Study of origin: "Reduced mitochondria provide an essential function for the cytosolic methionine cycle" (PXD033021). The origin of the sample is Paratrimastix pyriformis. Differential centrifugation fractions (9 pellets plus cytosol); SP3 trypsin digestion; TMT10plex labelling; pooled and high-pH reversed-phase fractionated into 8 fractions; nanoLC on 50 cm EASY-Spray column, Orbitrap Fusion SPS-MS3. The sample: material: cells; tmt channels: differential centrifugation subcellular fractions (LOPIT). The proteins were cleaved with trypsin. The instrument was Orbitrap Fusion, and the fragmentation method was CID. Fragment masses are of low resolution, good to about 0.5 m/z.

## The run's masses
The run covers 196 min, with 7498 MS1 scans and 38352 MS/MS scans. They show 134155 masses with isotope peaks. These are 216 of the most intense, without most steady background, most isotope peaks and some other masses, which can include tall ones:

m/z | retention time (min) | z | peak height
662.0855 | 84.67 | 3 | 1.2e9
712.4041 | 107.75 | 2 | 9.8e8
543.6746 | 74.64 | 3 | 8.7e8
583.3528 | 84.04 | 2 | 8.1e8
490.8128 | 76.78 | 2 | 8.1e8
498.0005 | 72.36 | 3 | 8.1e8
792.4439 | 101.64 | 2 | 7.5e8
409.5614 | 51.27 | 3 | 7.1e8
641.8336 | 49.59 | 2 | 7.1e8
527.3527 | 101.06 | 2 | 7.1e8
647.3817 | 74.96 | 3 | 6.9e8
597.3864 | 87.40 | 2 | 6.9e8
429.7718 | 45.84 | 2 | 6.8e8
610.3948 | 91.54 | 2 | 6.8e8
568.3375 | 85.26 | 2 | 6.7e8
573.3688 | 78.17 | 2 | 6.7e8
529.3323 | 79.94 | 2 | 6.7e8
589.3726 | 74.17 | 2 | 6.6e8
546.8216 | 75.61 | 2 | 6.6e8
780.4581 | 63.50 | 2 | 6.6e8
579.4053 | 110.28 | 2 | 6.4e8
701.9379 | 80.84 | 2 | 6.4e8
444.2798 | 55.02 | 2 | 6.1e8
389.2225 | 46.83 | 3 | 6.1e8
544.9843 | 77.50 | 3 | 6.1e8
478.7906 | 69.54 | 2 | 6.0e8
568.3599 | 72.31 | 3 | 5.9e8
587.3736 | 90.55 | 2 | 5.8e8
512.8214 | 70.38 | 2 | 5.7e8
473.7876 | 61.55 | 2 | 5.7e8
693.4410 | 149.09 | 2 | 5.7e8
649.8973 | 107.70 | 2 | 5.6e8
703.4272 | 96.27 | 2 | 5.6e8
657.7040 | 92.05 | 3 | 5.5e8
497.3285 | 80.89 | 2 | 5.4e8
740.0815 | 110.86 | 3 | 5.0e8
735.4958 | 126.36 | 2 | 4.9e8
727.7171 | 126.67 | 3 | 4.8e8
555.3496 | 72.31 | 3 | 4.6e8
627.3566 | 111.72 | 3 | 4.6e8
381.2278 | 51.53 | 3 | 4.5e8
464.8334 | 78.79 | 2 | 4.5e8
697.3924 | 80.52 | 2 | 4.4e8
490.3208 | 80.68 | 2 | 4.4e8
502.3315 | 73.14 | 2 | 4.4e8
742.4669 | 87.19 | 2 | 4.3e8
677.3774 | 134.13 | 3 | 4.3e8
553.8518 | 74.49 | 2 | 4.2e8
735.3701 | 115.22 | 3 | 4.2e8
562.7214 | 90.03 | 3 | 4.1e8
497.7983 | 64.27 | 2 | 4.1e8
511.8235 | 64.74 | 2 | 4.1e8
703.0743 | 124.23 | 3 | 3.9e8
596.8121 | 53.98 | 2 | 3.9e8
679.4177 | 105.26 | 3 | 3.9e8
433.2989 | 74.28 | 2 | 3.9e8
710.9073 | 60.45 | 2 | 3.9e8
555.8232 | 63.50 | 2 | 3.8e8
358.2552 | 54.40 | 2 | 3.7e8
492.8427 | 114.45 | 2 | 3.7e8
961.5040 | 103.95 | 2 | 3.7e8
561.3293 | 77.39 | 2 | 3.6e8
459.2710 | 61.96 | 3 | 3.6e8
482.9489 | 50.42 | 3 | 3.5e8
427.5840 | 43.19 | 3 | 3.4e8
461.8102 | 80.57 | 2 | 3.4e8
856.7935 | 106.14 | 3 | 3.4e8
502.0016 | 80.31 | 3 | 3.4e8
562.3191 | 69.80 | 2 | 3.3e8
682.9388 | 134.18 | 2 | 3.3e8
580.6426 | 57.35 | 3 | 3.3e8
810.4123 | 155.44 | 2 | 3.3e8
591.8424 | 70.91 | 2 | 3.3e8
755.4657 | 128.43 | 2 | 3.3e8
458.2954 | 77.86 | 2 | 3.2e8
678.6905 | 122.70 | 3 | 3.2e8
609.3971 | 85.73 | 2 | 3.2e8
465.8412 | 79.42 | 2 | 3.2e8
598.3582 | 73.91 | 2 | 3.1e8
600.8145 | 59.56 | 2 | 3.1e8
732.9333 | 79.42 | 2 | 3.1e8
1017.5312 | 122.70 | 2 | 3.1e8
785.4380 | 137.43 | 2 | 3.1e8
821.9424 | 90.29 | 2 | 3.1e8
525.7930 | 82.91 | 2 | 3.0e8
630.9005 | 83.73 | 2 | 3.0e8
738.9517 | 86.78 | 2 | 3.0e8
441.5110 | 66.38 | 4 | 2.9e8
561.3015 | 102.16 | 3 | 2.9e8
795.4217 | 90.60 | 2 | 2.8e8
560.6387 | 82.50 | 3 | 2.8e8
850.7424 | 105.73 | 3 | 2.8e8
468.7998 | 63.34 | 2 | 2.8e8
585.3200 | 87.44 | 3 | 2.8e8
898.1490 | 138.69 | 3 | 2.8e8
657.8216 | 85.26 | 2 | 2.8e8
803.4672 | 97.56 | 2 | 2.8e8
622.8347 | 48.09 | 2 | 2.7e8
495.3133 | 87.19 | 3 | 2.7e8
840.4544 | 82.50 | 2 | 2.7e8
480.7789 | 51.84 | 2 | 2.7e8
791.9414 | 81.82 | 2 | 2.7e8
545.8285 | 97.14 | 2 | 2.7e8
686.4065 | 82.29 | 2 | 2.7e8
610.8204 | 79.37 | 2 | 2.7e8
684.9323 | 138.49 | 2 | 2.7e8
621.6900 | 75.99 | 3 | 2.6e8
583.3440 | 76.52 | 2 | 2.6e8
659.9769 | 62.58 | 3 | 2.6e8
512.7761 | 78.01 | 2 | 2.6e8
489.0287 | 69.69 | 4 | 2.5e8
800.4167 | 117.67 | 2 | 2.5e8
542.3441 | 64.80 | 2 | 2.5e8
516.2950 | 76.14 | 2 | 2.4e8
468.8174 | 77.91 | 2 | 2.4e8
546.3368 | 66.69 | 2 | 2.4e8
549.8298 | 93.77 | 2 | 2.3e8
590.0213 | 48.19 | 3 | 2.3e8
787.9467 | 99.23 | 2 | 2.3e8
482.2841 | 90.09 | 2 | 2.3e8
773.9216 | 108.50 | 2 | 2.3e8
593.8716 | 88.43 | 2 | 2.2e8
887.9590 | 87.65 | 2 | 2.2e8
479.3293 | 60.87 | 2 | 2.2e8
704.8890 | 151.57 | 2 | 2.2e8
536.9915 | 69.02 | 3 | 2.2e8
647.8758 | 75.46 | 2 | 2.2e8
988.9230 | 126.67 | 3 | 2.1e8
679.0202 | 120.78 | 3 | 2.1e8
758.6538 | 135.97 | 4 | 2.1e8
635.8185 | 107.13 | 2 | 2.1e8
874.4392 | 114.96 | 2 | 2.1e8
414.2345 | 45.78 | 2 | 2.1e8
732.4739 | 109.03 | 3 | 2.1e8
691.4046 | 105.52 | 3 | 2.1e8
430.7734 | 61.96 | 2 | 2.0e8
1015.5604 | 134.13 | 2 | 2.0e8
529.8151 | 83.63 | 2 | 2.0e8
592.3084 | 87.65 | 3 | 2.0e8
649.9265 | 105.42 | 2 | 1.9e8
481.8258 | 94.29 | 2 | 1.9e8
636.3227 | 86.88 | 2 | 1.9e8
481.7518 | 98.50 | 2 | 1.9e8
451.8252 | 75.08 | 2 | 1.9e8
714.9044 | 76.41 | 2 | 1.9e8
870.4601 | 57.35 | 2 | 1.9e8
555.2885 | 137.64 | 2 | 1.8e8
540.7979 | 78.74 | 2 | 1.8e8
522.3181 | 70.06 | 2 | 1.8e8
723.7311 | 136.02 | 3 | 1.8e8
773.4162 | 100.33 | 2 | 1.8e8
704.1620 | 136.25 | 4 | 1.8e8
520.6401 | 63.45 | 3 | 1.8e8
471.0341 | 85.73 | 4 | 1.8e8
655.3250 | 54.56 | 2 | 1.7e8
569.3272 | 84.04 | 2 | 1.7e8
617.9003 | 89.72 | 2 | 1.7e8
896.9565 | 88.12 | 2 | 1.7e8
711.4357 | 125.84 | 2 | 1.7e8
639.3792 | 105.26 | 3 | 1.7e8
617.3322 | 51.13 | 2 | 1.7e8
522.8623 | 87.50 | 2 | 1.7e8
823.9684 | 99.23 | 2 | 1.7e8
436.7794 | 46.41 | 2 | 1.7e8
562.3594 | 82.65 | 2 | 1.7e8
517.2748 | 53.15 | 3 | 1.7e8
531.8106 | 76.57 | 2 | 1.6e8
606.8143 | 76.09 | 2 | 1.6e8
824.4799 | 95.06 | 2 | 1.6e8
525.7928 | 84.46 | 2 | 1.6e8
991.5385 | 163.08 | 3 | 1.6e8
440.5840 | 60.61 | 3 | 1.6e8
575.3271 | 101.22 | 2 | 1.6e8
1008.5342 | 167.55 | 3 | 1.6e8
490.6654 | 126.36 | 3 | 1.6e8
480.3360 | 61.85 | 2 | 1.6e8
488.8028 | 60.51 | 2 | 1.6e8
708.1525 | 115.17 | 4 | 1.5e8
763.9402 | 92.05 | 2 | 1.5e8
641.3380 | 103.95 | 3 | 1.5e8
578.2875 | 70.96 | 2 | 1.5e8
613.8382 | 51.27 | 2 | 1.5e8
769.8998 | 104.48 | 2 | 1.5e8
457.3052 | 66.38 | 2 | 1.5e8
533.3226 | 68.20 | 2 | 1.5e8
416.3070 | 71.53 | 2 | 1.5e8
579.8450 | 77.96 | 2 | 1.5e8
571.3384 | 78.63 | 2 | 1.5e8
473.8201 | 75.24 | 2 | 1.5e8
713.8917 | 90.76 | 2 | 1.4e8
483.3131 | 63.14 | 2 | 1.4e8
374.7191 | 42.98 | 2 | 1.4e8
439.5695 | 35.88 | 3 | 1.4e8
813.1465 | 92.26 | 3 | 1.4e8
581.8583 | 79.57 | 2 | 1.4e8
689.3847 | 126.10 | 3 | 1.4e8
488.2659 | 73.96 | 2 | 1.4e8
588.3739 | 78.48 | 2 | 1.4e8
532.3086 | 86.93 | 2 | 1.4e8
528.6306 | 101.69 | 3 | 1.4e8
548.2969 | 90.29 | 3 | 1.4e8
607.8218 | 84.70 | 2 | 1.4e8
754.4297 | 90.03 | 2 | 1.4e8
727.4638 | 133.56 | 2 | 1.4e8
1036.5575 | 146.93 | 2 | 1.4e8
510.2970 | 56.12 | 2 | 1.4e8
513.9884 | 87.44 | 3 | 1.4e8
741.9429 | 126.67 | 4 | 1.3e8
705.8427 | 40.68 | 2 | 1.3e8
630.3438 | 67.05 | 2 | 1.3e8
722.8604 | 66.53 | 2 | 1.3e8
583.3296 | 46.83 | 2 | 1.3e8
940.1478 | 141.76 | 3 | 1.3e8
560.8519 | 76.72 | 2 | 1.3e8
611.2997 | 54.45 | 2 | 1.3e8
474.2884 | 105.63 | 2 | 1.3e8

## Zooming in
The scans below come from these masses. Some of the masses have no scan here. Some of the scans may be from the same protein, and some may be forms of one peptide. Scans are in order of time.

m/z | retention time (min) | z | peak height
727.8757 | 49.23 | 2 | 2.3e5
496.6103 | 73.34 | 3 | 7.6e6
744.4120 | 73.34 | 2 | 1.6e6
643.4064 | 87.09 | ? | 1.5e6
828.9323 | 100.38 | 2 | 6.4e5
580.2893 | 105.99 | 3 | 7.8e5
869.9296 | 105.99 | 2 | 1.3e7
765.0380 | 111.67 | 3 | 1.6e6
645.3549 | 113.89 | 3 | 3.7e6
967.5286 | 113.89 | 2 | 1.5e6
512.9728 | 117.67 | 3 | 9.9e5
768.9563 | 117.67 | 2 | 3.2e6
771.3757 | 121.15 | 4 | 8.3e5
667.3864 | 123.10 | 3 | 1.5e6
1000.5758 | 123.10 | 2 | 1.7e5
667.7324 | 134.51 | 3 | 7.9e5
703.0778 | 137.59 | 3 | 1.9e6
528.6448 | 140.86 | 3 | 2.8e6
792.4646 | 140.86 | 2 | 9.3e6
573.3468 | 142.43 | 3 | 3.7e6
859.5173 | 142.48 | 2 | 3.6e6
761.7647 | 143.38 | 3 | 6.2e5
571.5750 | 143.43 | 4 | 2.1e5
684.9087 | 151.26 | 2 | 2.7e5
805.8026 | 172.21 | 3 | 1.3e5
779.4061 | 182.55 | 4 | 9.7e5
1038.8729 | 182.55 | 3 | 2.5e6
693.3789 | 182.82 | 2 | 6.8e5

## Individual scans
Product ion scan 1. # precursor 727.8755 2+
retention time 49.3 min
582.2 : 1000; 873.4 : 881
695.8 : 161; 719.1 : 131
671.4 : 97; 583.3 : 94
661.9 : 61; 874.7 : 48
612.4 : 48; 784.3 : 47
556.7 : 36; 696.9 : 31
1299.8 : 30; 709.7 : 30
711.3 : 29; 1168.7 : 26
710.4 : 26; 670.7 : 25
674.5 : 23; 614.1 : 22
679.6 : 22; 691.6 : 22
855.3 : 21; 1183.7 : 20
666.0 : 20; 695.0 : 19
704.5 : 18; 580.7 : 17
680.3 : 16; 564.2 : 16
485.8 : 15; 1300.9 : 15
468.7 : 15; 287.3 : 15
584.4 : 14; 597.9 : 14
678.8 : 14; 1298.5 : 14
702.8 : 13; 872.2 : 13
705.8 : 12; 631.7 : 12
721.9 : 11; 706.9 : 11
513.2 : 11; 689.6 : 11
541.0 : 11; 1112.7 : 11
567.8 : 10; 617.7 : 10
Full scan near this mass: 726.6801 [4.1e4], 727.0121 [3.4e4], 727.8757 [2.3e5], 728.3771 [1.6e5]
Explained peaks: 582.2: y6+ | 784.3: y8+ | 1168.7: y12+ | 671.4: b5+ | 873.4: b7+ | 1183.7: b11+ | 855.3: b7-H2O+ | 719.1: precursor-H2O++ | 583.3: y6+ 13C
Suggested sequence: [TMT6plex]-GPATDSDPAAAPR
Reliability: high, 99%

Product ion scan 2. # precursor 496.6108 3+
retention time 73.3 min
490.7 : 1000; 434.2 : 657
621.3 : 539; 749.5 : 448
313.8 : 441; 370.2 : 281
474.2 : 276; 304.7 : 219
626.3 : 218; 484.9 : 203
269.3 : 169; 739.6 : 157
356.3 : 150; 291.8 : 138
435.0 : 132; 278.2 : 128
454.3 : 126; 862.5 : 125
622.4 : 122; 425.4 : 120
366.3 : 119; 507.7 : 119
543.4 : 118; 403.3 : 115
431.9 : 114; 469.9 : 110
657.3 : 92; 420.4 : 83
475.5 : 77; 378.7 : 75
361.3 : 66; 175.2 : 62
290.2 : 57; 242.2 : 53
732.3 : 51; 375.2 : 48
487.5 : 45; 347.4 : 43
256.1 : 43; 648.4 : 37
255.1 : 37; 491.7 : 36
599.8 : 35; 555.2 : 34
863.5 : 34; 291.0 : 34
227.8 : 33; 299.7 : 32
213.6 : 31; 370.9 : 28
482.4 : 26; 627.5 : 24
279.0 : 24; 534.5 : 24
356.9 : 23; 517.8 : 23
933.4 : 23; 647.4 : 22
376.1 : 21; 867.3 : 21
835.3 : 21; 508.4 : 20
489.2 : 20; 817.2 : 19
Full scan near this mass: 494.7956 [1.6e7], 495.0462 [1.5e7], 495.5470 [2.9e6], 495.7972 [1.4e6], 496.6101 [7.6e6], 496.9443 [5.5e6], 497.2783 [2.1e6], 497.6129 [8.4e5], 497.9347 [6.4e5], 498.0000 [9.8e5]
Explained peaks: 175.2: y1+ | 290.2: y2+ | 403.3: y3+ | 474.2: y4+ | 621.3: y5+ | 749.5: y6+ | 375.2: y6++ | 862.5: y7+ | 431.9: y7++ | 517.8: y9++ | 454.3: b2+ | 227.8: b2++ | 555.2: b3+ | 278.2: b3++ | 626.3: b4+ | 313.8: b4++ | 739.6: b5+ | 370.2: b5++ | 434.2: b6++ | 507.7: b7++ | 543.4: b8++ | 599.8: b9++ | 657.3: b10++ | 366.3: y6-H2O++ | 425.4: b6-H2O++ | 490.7: precursor-H2O+++ | 622.4: y5+ 13C | 627.5: b4+ 13C | 863.5: y7+ 13C
Suggested sequence: [TMT6plex]-SHTAIQFALDR
Reliability: high, 99%

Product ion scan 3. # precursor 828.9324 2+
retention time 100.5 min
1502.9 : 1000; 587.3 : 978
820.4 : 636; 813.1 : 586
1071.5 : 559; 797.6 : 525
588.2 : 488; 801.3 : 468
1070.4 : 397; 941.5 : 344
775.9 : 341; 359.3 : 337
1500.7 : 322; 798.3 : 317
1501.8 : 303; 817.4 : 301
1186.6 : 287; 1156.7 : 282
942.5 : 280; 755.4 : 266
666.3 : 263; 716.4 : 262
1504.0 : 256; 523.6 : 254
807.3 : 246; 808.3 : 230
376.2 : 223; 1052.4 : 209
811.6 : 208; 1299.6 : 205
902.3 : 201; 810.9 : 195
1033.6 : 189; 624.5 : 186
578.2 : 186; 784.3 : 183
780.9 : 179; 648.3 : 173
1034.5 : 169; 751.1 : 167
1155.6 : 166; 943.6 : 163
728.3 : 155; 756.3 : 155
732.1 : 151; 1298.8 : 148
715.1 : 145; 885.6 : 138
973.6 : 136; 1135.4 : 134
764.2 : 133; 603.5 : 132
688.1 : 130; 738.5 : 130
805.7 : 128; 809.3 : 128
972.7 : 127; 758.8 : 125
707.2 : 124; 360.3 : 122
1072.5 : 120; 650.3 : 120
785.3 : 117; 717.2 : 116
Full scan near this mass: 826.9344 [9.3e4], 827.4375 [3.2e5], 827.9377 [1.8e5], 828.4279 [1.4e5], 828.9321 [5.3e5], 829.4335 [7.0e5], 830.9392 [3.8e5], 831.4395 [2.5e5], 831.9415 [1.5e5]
Explained peaks: 376.2: y1+ | 624.5: y3+ | 755.4: y4+ | 941.5: y6+ | 1070.4: y7+ | 1298.8: y9+ | 359.3: b1+ | 587.3: b3+ | 716.4: b4+ | 902.3: b6+ | 1033.6: b7+ | 1052.4: y7-H2O+ | 588.2: b3+ 13C | 756.3: y4+ 13C
Suggested sequence: [TMT6plex]-ELDEGEMTFK[TMT6plex]
Reliability: high, 99%

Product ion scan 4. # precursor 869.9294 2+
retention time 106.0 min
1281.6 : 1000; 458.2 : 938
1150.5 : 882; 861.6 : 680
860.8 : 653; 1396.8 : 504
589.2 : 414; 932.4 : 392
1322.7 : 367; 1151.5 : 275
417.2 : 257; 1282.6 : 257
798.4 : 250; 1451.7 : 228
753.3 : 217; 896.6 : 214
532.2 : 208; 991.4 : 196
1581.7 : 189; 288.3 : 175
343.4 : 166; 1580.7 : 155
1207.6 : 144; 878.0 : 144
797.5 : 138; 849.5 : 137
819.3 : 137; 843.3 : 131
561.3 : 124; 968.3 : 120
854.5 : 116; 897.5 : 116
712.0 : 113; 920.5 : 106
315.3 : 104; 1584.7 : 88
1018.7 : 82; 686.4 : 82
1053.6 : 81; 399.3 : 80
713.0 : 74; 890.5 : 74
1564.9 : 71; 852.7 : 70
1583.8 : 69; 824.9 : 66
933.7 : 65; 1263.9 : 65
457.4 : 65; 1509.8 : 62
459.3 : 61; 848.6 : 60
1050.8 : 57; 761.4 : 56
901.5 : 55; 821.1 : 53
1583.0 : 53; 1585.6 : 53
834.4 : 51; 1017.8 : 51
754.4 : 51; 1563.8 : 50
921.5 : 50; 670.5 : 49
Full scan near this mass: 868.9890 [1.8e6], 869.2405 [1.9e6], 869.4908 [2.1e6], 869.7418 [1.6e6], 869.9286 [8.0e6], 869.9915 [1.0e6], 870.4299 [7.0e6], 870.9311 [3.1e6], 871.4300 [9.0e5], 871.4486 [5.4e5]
Explained peaks: 288.3: y2+ | 417.2: y3+ | 532.2: y4+ | 819.3: y7+ | 890.5: y8+ | 1053.6: y9+ | 1150.5: y10+ | 1281.6: y11+ | 1396.8: y12+ | 343.4: b1+ | 458.2: b2+ | 589.2: b3+ | 686.4: b4+ | 849.5: b5+ | 920.5: b6+ | 991.4: b7+ | 1207.6: b9+ | 1322.7: b10+ | 1451.7: b11+ | 1564.9: b12+ | 399.3: y3-H2O+ | 315.3: a1+ | 561.3: a3+ | 860.8: precursor-H2O++ | 459.3: b2+ 13C | 921.5: b6+ 13C | 1151.5: y10+ 13C | 1282.6: y11+ 13C
Suggested sequence: [TMT6plex]-IDMPYAASEDELR
Reliability: high, 99%

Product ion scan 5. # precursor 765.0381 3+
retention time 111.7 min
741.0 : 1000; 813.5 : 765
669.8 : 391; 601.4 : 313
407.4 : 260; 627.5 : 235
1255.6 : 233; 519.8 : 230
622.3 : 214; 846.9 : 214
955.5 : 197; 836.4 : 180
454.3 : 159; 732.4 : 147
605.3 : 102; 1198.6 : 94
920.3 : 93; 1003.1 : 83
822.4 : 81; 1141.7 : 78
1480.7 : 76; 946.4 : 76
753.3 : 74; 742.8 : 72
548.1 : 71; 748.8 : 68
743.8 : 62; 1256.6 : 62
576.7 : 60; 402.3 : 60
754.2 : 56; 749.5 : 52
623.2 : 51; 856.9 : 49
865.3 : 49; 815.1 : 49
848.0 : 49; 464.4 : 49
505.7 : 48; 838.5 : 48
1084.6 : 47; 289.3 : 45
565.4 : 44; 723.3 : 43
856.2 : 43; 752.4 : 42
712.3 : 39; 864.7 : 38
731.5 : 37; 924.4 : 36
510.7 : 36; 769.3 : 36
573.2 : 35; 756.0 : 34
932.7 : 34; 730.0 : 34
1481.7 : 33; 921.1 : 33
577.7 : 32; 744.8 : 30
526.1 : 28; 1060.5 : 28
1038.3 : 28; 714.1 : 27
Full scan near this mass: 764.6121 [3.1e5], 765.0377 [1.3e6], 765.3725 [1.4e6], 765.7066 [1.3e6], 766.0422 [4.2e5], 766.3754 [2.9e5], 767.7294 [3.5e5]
Explained peaks: 402.3: y3+ | 565.4: y4+ | 622.3: y5+ | 769.3: y6+ | 955.5: y7+ | 1084.6: y8+ | 1141.7: y9+ | 1198.6: y10+ | 1255.6: y11+ | 1480.7: y13+ | 741.0: y13++ | 846.9: y15++ | 920.3: y16++ | 454.3: b2+ | 601.4: b3+ | 813.5: b5+ | 407.4: b5++ | 519.8: b7++ | 576.7: b9++ | 669.8: b11++ | 836.4: b13++ | 946.4: b15++ | 1003.1: b16++ | 752.4: y6-NH3+ | 605.3: b10++ or y5-NH3+ | 623.2: y5+ 13C | 1256.6: y11+ 13C | 1481.7: y13+ 13C
Suggested sequence: [TMT6plex]-SHFPDPQGGGEWFGYLNR
Reliability: high, 99%

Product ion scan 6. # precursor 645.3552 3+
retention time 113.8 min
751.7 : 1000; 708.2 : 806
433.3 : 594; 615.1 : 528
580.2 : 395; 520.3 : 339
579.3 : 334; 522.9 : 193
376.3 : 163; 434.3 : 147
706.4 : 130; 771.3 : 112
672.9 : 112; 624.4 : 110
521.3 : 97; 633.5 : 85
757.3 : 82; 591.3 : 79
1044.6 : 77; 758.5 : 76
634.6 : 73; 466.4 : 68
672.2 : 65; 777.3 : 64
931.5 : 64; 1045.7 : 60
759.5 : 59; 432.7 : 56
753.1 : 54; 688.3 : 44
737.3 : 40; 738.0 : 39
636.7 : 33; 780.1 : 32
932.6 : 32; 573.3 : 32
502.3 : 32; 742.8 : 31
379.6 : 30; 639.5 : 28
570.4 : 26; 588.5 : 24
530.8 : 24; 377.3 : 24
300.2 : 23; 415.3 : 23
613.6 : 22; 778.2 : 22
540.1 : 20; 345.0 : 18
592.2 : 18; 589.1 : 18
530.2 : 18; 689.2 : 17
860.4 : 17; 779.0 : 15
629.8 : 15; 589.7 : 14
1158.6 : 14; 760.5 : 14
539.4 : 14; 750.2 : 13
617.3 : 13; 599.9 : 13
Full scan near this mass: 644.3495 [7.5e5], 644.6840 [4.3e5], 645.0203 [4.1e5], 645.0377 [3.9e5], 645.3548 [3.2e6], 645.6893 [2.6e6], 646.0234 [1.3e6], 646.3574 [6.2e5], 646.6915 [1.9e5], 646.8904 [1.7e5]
Explained peaks: 376.3: y1+ | 433.3: y2+ | 520.3: y3+ | 591.3: y4+ | 706.4: y5+ | 777.3: y6+ | 931.5: b7+ | 466.4: b7++ | 1044.6: b8+ | 522.9: b8++ | 579.3: b9++ | 615.1: b10++ | 708.2: b12++ | 751.7: b13++ | 780.1: b14++ | 415.3: y2-H2O+ | 573.3: y4-H2O+ | 570.4: b9-H2O++ | 771.3: b14-H2O++ or b14-NH3++ | 377.3: y1+ 13C | 434.3: y2+ 13C | 521.3: y3+ 13C | 592.2: y4+ 13C | 778.2: y6+ 13C | 932.6: b7+ 13C | 1045.7: b8+ 13C
Suggested sequence: [TMT6plex]-ALDSDEALLADASGK[TMT6plex]
Reliability: high, 99%

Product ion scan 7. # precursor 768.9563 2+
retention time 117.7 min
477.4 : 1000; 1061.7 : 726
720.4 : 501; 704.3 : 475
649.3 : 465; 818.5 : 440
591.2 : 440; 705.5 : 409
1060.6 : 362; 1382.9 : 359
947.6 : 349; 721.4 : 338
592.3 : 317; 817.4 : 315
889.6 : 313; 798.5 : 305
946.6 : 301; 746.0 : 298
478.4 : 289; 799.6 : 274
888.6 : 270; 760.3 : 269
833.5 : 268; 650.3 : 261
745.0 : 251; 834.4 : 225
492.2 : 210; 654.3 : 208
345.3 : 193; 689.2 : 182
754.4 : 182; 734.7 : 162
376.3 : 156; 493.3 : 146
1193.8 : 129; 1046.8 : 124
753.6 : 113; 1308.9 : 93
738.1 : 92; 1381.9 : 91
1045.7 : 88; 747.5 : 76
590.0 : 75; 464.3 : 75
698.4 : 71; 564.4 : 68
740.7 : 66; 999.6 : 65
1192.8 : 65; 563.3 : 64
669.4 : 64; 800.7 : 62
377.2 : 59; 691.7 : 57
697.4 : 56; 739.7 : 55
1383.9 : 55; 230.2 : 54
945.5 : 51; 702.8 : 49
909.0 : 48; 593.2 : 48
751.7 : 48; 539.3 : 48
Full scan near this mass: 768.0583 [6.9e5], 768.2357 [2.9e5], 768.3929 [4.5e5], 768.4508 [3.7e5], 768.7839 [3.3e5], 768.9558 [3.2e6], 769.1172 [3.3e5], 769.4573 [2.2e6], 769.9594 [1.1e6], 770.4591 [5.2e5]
Explained peaks: 376.3: y1+ | 477.4: y2+ | 649.3: y4+ | 720.4: y5+ | 833.5: y6+ | 946.6: y7+ | 1045.7: y8+ | 1192.8: y9+ | 345.3: b1+ | 492.2: b2+ | 591.2: b3+ | 704.3: b4+ | 817.4: b5+ | 888.6: b6+ | 945.5: b7+ | 1060.6: b8+ | 464.3: a2+ | 563.3: a3+ | 478.4: y2+ 13C | 650.3: y4+ 13C
Suggested sequence: [TMT6plex]-DFVLLAGDTK[TMT6plex]
Reliability: high, 99%

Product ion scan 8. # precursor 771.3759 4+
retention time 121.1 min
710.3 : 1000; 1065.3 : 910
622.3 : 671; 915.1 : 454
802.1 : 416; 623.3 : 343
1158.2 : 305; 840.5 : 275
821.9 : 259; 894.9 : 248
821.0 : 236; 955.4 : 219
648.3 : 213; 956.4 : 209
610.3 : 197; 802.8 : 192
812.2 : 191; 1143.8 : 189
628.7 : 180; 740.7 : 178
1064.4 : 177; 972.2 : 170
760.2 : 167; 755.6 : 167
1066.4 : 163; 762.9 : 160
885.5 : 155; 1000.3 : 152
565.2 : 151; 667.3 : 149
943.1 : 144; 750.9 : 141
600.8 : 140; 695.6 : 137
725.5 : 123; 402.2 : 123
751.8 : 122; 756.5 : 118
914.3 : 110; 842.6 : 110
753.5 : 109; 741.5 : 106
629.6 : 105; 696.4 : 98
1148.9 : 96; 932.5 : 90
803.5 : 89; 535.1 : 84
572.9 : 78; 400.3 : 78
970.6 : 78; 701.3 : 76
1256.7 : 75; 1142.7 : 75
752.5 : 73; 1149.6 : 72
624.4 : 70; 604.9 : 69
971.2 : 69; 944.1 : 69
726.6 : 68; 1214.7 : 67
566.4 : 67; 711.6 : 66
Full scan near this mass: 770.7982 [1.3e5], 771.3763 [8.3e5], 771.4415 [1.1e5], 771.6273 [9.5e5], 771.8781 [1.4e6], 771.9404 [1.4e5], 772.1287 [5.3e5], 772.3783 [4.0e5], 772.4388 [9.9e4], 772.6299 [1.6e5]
Against scan 5, the neutral mass is about 789.38 Da heavier. The peaks in common include scan 5's y3+, y4+, y5+, y7+ and y13++. Shifted by that mass, divided by the ion's charge: that scan's b5++ to 802.1 (b11++ here), b11++ to 1064.4 (b17++ here).
Explained peaks: 402.2: y3+ | 565.2: y4+ | 622.3: y5+ | 955.4: y7+ | 740.7: y13++ | 802.1: b11++ | 943.1: b14++ | 648.3: b15+++ | 1000.3: b16++ | 667.3: b16+++ | 1064.4: b17++ | 710.3: b17+++ | 914.3: y23+++ or b13++ | 566.4: y4+ 13C | 623.3: y5+ 13C
Suggested sequence: [TMT6plex]-IHQYTFSHFPDPQGGGEWFGYLNR
Reliability: high, 99%

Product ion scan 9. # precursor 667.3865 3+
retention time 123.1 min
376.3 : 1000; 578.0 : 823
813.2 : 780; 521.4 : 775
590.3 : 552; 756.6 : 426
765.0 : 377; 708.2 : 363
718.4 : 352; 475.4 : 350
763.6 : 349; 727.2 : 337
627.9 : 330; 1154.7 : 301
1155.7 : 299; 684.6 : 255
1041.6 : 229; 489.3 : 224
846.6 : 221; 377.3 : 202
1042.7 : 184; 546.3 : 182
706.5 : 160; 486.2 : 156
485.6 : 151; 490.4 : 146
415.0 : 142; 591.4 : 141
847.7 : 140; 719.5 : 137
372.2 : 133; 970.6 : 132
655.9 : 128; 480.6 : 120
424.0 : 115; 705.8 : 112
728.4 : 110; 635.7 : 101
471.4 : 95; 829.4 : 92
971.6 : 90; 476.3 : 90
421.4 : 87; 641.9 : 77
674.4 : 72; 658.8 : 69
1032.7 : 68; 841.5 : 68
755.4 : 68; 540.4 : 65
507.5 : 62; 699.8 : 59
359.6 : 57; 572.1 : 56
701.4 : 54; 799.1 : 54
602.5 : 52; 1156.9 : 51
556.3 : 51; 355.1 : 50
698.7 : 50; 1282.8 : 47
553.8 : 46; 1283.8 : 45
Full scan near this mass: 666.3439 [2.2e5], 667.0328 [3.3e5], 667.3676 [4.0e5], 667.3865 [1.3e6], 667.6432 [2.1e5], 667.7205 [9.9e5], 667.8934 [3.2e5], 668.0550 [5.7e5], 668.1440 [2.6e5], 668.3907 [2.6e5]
Explained peaks: 376.3: y1+ | 475.4: y2+ | 590.3: y3+ | 718.4: y4+ | 359.6: y4++ | 846.6: y5+ | 424.0: y5++ | 480.6: y6++ | 765.0: y11++ | 841.5: b5+ | 421.4: b5++ | 970.6: b6+ | 486.2: b6++ | 1041.6: b7+ | 521.4: b7++ | 1154.7: b8+ | 578.0: b8++ | 1282.8: b9+ | 641.9: b9++ | 705.8: b10++ | 763.6: b11++ | 813.2: b12++ | 471.4: y6-H2O++ | 829.4: y12++ or y5-NH3+ | 377.3: y1+ 13C | 476.3: y2+ 13C | 591.4: y3+ 13C | 719.5: y4+ 13C | 847.7: y5+ 13C | 971.6: b6+ 13C | 1042.7: b7+ 13C | 1283.8: b9+ 13C
Suggested sequence: [TMT6plex]-LEQQLEAIQQDVK[TMT6plex]
Reliability: high, 99%

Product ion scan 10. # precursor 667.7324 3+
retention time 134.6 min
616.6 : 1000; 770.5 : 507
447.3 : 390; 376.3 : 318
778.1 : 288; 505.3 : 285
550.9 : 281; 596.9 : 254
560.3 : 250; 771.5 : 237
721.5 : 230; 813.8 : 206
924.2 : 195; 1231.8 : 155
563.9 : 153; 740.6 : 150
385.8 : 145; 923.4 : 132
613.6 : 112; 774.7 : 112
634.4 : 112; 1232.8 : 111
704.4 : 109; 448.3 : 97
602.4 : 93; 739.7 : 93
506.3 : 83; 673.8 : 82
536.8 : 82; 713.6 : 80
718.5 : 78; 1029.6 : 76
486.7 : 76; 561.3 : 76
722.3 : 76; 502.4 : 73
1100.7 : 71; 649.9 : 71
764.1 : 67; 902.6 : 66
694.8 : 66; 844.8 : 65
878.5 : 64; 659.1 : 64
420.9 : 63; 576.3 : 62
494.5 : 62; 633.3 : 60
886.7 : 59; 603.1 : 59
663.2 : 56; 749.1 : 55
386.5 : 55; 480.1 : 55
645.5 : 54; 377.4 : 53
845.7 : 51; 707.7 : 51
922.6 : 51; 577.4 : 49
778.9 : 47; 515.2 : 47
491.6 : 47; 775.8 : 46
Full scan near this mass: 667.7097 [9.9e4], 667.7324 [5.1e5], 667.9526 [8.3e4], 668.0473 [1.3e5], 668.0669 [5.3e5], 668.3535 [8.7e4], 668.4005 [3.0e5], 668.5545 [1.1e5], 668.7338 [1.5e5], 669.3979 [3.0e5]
Explained peaks: 376.3: y1+ | 447.3: y2+ | 560.3: y3+ | 770.5: y5+ | 385.8: y5++ | 494.5: b6++ | 1100.7: b7+ | 550.9: b7++ | 616.6: b8++ | 721.5: b10++ | 778.1: b11++ | 813.8: b12++ | 377.4: y1+ 13C | 448.3: y2+ 13C | 561.3: y3+ 13C | 771.5: y5+ 13C
Suggested sequence: [TMT6plex]-MRPPEFLMPLIAK[TMT6plex]
Reliability: high, 99%

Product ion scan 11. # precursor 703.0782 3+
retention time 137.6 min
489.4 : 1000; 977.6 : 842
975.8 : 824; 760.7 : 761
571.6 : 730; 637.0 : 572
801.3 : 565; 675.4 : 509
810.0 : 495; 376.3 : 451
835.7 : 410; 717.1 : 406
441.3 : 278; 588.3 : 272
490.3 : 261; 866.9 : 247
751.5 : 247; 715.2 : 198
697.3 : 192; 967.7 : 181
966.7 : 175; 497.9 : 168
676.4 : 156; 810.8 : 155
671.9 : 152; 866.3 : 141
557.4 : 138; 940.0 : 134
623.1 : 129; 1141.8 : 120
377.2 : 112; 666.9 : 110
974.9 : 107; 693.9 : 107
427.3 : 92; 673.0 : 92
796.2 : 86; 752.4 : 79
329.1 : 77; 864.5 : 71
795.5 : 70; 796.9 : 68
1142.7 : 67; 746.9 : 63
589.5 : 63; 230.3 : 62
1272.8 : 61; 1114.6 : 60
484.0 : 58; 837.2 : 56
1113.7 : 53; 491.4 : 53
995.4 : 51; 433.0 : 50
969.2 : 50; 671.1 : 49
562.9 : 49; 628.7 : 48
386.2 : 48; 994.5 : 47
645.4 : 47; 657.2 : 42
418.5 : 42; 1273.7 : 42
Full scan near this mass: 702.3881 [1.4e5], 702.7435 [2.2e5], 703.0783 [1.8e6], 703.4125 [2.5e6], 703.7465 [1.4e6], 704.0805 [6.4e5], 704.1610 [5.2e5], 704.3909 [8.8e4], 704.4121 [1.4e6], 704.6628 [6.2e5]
Explained peaks: 376.3: y1+ | 489.4: y2+ | 588.3: y3+ | 675.4: y4+ | 835.7: y5+ | 418.5: y5++ | 966.7: y6+ | 484.0: y6++ | 1113.7: y7+ | 557.4: y7++ | 386.2: b2+ | 441.3: b6++ | 994.5: b7+ | 497.9: b7++ | 1141.8: b8+ | 571.6: b8++ | 1272.8: b9+ | 637.0: b9++ | 717.1: b10++ | 760.7: b11++ | 810.0: b12++ | 866.9: b13++ | 864.5: b6-NH3+ | 751.5: b11-H2O++ | 697.3: precursor-H2O+++ | 377.2: y1+ 13C | 490.3: y2+ 13C | 589.5: y3+ 13C | 676.4: y4+ 13C | 1142.7: b8+ 13C | 1273.7: b9+ 13C
Suggested sequence: [TMT6plex]-GVRPLELFMC[Carbamidomethyl]SVIK[TMT6plex]
Reliability: high, 99%

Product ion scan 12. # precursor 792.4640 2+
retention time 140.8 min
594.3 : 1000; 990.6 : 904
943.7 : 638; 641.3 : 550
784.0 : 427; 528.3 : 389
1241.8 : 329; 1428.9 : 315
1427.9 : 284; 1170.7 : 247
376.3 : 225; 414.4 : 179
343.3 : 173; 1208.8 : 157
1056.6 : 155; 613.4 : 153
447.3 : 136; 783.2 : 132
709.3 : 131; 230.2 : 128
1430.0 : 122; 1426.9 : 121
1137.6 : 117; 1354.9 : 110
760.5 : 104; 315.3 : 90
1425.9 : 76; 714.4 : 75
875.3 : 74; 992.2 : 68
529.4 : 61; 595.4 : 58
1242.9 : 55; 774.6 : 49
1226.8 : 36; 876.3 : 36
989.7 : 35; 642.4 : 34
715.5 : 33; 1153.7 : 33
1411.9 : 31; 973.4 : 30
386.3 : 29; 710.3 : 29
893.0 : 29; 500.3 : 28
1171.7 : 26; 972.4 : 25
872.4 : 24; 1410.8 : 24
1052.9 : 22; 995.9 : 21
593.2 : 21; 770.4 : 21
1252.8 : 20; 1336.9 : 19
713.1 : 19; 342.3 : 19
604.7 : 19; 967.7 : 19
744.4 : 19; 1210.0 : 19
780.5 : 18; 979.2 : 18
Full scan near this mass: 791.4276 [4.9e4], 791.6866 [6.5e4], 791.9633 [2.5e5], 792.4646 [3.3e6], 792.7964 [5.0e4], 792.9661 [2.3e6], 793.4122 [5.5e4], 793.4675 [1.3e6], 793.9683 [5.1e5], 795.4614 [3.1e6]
Explained peaks: 376.3: y1+ | 447.3: y2+ | 594.3: y3+ | 709.3: y4+ | 943.7: y6+ | 1056.6: y7+ | 1170.7: y8+ | 1241.8: y9+ | 343.3: b1+ | 414.4: b2+ | 528.3: b3+ | 641.3: b4+ | 990.6: b7+ | 1137.6: b8+ | 1208.8: b9+ | 1153.7: y8-NH3+ | 770.4: b5-H2O+ | 972.4: b7-H2O+ | 315.3: a1+ | 386.3: a2+ | 500.3: a3+ | 613.4: a4+ | 760.5: a5+ | 783.2: precursor-H2O++ | 529.4: b3+ 13C | 595.4: y3+ 13C | 642.4: b4+ 13C | 710.3: y4+ 13C | 1171.7: y8+ 13C | 1242.9: y9+ 13C
Suggested sequence: [TMT6plex]-LANIFSDFAK[TMT6plex]
Reliability: high, 99%

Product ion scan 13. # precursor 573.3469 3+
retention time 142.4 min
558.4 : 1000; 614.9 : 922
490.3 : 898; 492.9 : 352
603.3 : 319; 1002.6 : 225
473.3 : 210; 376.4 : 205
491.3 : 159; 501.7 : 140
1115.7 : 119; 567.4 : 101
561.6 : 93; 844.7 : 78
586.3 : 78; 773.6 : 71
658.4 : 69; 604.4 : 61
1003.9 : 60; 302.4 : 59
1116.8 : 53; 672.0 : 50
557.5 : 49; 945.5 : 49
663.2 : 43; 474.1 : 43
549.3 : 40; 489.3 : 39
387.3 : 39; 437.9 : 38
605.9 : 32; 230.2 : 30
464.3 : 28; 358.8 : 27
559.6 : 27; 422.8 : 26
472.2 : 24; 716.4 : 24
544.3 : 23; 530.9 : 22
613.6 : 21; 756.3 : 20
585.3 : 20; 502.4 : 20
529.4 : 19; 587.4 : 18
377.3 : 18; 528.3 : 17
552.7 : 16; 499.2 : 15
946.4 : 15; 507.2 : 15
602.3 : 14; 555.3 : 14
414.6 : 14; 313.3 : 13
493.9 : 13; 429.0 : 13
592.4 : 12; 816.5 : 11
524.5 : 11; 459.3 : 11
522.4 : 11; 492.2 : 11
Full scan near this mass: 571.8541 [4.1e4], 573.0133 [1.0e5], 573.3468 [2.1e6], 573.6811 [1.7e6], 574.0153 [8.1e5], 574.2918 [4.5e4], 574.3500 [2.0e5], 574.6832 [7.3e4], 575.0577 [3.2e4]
Explained peaks: 376.4: y1+ | 490.3: y2+ | 603.3: y3+ | 302.4: y3++ | 716.4: y4+ | 358.8: y4++ | 773.6: y5+ | 387.3: y5++ | 437.9: y6++ | 530.9: y7++ | 658.4: b4+ | 422.8: b5++ | 945.5: b6+ | 1002.6: b7+ | 501.7: b7++ | 1115.7: b8+ | 558.4: b8++ | 614.9: b9++ | 672.0: b10++ | 464.3: b6-H2O++ | 492.9: b7-H2O++ | 549.3: b8-H2O++ | 605.9: b9-H2O++ | 473.3: b6++ or y2-NH3+ | 567.4: precursor-H2O+++ | 377.3: y1+ 13C | 491.3: y2+ 13C | 604.4: y3+ 13C | 946.4: b6+ 13C | 1116.8: b8+ 13C
Suggested sequence: [TMT6plex]-SVLEWTGLLNK[TMT6plex]
Reliability: high, 99%

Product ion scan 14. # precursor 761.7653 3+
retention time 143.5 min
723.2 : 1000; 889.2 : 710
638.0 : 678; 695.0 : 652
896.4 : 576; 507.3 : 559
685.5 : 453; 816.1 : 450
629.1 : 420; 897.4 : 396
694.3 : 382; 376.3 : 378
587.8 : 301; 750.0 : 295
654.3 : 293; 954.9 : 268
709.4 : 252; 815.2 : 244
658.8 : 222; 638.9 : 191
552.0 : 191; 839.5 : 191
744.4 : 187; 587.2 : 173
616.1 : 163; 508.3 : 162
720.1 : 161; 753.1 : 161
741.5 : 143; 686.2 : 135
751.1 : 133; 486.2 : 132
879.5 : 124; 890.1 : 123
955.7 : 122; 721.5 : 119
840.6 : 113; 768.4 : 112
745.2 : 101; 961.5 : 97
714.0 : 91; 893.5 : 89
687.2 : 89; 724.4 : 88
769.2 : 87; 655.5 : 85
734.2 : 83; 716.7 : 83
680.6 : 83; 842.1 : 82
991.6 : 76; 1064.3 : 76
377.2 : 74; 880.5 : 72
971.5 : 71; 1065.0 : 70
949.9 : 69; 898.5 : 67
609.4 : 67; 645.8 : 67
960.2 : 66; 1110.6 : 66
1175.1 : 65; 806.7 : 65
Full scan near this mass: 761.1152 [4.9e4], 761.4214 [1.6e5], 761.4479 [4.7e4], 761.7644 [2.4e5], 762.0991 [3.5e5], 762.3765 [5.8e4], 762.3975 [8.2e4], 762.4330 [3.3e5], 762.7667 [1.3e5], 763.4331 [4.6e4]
Explained peaks: 376.3: y1+ | 507.3: y2+ | 654.3: y3+ | 768.4: y4+ | 839.5: y5+ | 896.4: y6+ | 1110.6: y8+ | 721.5: y11++ | 949.9: y15++ | 971.5: b6+ | 486.2: b6++ | 552.0: b7++ | 587.2: b8++ | 638.0: b9++ | 694.3: b10++ | 723.2: b11++ | 889.2: b14++ | 954.9: b15++ | 991.6: y7-H2O+ | 629.1: b9-H2O++ | 685.5: b10-H2O++ | 714.0: b11-H2O++ | 377.2: y1+ 13C | 508.3: y2+ 13C | 840.6: y5+ 13C | 897.4: y6+ 13C
Suggested sequence: [TMT6plex]-RPVFLEMATLGANFMK[TMT6plex]
Reliability: high, 99%

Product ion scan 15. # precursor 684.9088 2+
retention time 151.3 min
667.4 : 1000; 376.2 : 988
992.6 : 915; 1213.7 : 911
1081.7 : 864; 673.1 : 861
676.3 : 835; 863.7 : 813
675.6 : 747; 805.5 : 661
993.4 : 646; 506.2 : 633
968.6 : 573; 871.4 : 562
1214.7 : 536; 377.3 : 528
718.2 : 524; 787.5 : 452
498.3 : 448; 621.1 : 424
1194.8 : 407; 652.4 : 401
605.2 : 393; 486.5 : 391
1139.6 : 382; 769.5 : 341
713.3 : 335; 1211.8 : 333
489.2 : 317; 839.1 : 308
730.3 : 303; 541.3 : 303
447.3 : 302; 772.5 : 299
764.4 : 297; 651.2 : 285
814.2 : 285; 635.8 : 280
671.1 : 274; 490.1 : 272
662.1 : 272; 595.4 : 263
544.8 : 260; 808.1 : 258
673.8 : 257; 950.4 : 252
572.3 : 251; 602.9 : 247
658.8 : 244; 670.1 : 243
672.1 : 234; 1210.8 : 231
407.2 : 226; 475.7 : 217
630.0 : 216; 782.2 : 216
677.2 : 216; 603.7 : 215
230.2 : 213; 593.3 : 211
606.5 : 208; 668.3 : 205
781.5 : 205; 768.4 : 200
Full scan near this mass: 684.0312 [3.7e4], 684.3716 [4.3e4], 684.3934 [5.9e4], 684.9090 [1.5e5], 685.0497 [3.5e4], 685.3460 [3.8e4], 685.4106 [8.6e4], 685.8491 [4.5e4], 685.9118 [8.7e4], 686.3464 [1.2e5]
Explained peaks: 651.2: y5+ | 764.4: y6+ | 863.7: y7+ | 992.6: y8+ | 506.2: b2+ | 605.2: b3+ | 805.5: b5+ | 968.6: b6+ | 1081.7: b7+ | 1194.8: b8+ | 950.4: b6-H2O+ | 676.3: precursor-H2O++ | 993.4: y8+ 13C
Suggested sequence: [TMT6plex]-FEVISYLLR
Reliability: high, 99%

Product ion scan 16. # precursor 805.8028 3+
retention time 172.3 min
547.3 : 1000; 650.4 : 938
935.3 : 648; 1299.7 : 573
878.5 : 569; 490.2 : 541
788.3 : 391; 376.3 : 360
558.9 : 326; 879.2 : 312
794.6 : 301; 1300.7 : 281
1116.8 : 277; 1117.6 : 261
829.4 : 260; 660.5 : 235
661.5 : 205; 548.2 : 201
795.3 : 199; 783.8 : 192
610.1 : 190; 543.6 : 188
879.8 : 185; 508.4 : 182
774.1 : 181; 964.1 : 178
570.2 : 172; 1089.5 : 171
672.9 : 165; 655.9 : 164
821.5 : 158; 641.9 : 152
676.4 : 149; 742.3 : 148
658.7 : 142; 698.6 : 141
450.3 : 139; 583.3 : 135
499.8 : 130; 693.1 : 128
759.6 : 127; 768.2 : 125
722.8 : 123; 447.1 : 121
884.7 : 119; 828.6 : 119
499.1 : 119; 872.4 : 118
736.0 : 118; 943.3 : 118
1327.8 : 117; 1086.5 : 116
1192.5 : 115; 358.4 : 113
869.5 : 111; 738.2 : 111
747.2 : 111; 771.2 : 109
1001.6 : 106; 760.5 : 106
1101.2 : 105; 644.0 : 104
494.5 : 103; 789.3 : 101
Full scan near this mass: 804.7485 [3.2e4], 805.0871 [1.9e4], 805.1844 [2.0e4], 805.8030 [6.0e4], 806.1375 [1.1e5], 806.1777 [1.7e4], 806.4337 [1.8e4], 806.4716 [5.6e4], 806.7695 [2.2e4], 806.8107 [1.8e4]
Explained peaks: 376.3: y1+ | 490.2: y2+ | 547.3: y3+ | 660.5: y4+ | 759.6: y5+ | 872.4: y6+ | 1116.8: y8+ | 558.9: y8++ | 1086.5: b8+ | 1299.7: b10+ | 650.4: b10++ | 878.5: b14++ | 935.3: b15++ | 1001.6: y7-H2O+ | 548.2: y3+ 13C | 1300.7: b10+ 13C
Suggested sequence: [TMT6plex]-LLN[Deamidated]DESIANVPFLVLGNK[TMT6plex]
Reliability: medium, 70%
Next best: [TMT6plex]-LLNDESIAN[Deamidated]VPFLVLGNK[TMT6plex] (very low, 5%)

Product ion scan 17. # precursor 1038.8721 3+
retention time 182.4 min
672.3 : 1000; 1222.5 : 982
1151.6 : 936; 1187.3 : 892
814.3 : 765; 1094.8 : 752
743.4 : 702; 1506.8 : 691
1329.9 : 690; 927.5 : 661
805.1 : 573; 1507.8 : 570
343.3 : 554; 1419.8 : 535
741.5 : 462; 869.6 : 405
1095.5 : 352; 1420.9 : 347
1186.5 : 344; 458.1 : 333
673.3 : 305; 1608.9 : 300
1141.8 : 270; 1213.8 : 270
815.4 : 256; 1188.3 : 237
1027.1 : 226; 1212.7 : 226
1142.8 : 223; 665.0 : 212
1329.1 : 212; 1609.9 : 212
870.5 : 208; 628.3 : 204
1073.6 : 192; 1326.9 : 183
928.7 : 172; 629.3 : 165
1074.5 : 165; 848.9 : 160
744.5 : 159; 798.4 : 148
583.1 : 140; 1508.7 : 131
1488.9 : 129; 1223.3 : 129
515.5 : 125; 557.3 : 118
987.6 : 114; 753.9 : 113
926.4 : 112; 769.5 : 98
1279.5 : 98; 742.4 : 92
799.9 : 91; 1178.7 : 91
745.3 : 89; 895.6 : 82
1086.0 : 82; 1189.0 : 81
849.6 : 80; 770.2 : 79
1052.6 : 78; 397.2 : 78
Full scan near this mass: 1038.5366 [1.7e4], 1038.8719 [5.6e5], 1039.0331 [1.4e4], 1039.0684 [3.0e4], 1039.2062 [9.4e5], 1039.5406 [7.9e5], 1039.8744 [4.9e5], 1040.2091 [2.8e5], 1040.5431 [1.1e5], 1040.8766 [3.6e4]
Explained peaks: 343.3: y3+ | 458.1: y4+ | 557.3: y5+ | 672.3: y6+ | 743.4: y7+ | 814.3: y8+ | 927.5: y9+ | 1141.8: y11+ | 1212.7: y12+ | 1608.9: y16+ | 805.1: y16++ | 848.9: y17++ | 1095.5: y21++ | 515.5: b3+ | 628.3: b4+ | 741.5: b5+ | 798.4: b6+ | 869.6: b7+ | 926.4: b8+ | 1073.6: b9+ | 1419.8: b12+ | 1506.8: b13+ | 753.9: b13++ | 895.6: b16++ | 987.6: b18++ | 1186.5: b22++ | 1222.5: b23++ | 1279.5: b24++ | 1329.1: b25++ | 1178.7: y24-H2O++ | 1488.9: b13-H2O+ | 673.3: y6+ 13C | 742.4: b5+ 13C | 744.5: y7+ 13C | 815.4: y8+ 13C | 870.5: b7+ 13C | 928.7: y9+ 13C | 1074.5: b9+ 13C | 1142.8: y11+ 13C | 1420.9: b12+ 13C | 1507.8: b13+ 13C | 1609.9: y16+ 13C
Suggested sequence: [TMT6plex]-TLALLGAGFDC[Carbamidomethyl]ASPGEIADVLAADVDPAR
Reliability: high, 99%

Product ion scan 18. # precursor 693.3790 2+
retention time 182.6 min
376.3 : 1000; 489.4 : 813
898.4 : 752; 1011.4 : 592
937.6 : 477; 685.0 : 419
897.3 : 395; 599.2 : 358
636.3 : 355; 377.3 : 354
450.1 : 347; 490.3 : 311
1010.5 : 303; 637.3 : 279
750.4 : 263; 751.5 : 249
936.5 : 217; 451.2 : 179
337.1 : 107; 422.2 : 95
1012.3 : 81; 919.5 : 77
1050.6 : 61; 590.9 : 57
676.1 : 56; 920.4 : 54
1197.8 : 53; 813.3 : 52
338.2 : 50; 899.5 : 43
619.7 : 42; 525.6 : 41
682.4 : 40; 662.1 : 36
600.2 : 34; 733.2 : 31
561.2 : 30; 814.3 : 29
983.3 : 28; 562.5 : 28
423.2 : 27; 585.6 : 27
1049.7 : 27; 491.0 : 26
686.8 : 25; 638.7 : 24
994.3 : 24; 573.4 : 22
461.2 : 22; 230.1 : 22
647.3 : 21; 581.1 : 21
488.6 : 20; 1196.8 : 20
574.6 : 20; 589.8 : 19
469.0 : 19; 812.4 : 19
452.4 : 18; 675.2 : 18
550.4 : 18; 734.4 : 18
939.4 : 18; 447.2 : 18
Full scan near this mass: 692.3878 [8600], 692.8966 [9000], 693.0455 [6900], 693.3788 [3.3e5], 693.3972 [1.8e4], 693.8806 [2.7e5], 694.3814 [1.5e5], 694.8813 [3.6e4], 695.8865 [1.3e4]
Explained peaks: 376.3: y1+ | 489.4: y2+ | 936.5: y5+ | 1049.7: y6+ | 1196.8: y7+ | 599.2: y7++ | 337.1: b2+ | 450.1: b3+ | 636.3: b4+ | 750.4: b5+ | 897.3: b6+ | 1010.5: b7+ | 919.5: y5-NH3+ | 733.2: b5-NH3+ | 422.2: a3+ | 377.3: y1+ 13C | 490.3: y2+ 13C | 734.4: b5-NH3+ 13C | 920.4: y5-NH3+ 13C
Suggested sequence: [Acetyl]-M[Oxidation]FIWNFIK[TMT6plex]
Reliability: high, 99%

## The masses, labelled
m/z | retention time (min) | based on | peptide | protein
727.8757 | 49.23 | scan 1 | [TMT6plex]-GPATDSDPAAAPR | FYVE-type domain-containing protein (A0ABQ8U293)
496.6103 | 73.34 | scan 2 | [TMT6plex]-SHTAIQFALDR | ornithine decarboxylase (A0ABQ8UN30)
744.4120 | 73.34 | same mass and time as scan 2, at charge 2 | [TMT6plex]-SHTAIQFALDR | ornithine decarboxylase (A0ABQ8UN30)
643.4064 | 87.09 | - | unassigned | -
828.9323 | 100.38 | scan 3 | [TMT6plex]-ELDEGEMTFK[TMT6plex] | Cleavage stimulation factor subunit 3 (A0ABQ8UV28)
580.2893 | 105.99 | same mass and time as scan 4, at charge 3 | [TMT6plex]-IDMPYAASEDELR | GTP-binding protein SAR1B (A0ABQ8ULI3)
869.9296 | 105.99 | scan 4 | [TMT6plex]-IDMPYAASEDELR | GTP-binding protein SAR1B (A0ABQ8ULI3)
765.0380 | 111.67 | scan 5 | [TMT6plex]-SHFPDPQGGGEWFGYLNR | N-acylglucosamine 2-epimerase (A0ABQ8UMJ9)
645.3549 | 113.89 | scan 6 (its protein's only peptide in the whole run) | [TMT6plex]-ALDSDEALLADASGK[TMT6plex] | Nicotinic receptor-associated protein 1 (A0ABQ8ULT5) (rests on one peptide)
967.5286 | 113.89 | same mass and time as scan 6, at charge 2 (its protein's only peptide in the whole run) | [TMT6plex]-ALDSDEALLADASGK[TMT6plex] | Nicotinic receptor-associated protein 1 (A0ABQ8ULT5) (rests on one peptide)
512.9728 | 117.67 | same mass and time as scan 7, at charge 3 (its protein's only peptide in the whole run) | [TMT6plex]-DFVLLAGDTK[TMT6plex] | Proteasome subunit beta (A0ABQ8UAQ3) (rests on one peptide)
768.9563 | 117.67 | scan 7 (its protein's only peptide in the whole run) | [TMT6plex]-DFVLLAGDTK[TMT6plex] | Proteasome subunit beta (A0ABQ8UAQ3) (rests on one peptide)
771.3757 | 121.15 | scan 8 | [TMT6plex]-IHQYTFSHFPDPQGGGEWFGYLNR | N-acylglucosamine 2-epimerase (A0ABQ8UMJ9)
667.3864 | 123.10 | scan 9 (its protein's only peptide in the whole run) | [TMT6plex]-LEQQLEAIQQDVK[TMT6plex] | Protein kinase domain-containing protein (A0ABQ8UF45) (rests on one peptide)
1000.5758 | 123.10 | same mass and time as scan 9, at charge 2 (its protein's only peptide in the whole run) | [TMT6plex]-LEQQLEAIQQDVK[TMT6plex] | Protein kinase domain-containing protein (A0ABQ8UF45) (rests on one peptide)
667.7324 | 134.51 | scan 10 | [TMT6plex]-MRPPEFLMPLIAK[TMT6plex] | Cleavage stimulation factor subunit 3 (A0ABQ8UV28)
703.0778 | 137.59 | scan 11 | [TMT6plex]-GVRPLELFMC[Carbamidomethyl]SVIK[TMT6plex] | GTP-binding protein SAR1B (A0ABQ8ULI3)
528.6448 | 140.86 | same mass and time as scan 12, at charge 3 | [TMT6plex]-LANIFSDFAK[TMT6plex] | N-acylglucosamine 2-epimerase (A0ABQ8UMJ9)
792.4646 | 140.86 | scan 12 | [TMT6plex]-LANIFSDFAK[TMT6plex] | N-acylglucosamine 2-epimerase (A0ABQ8UMJ9)
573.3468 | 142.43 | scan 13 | [TMT6plex]-SVLEWTGLLNK[TMT6plex] | GTP-binding protein SAR1B (A0ABQ8ULI3)
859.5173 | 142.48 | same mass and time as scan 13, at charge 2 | [TMT6plex]-SVLEWTGLLNK[TMT6plex] | GTP-binding protein SAR1B (A0ABQ8ULI3)
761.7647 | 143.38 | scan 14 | [TMT6plex]-RPVFLEMATLGANFMK[TMT6plex] | N-acylglucosamine 2-epimerase (A0ABQ8UMJ9)
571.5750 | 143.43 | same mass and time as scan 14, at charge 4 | [TMT6plex]-RPVFLEMATLGANFMK[TMT6plex] | N-acylglucosamine 2-epimerase (A0ABQ8UMJ9)
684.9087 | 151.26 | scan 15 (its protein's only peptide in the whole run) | [TMT6plex]-FEVISYLLR | Uncharacterized protein (A0ABQ8UMX3) (rests on one peptide)
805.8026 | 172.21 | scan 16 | [TMT6plex]-LLN[Deamidated]DESIANVPFLVLGNK[TMT6plex] (uncertain) | GTP-binding protein SAR1B (A0ABQ8ULI3), if the peptide is right
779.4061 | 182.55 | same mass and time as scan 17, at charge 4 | [TMT6plex]-TLALLGAGFDC[Carbamidomethyl]ASPGEIADVLAADVDPAR | ornithine decarboxylase (A0ABQ8UN30)
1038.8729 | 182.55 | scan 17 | [TMT6plex]-TLALLGAGFDC[Carbamidomethyl]ASPGEIADVLAADVDPAR | ornithine decarboxylase (A0ABQ8UN30)
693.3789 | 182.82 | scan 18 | [Acetyl]-M[Oxidation]FIWNFIK[TMT6plex] | GTP-binding protein SAR1B (A0ABQ8ULI3)

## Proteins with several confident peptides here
- Scans 2 and 17: 2 peptides of ornithine decarboxylase (PAPYR_3205, A0ABQ8UN30). These scans cover residues 81-109 and 118-128 of its 455 residues.
- Scans 3 and 10: 2 peptides of Cleavage stimulation factor subunit 3 (PAPYR_179, A0ABQ8UV28). These scans cover residues 805-814 and 871-883 of its 981 residues.
- Scans 4, 11, 13 and 18: 4 peptides of GTP-binding protein SAR1B (PAPYR_4898, A0ABQ8ULI3). These scans cover residues 1-19, 154-166 and 185-198 of its 213 residues. Scan 16 may belong here too.
- Scans 5, 8, 12 and 14: 4 peptides of N-acylglucosamine 2-epimerase (PAPYR_3440, A0ABQ8UMJ9). These scans cover residues 86-101, 370-393 and 419-428 of its 430 residues.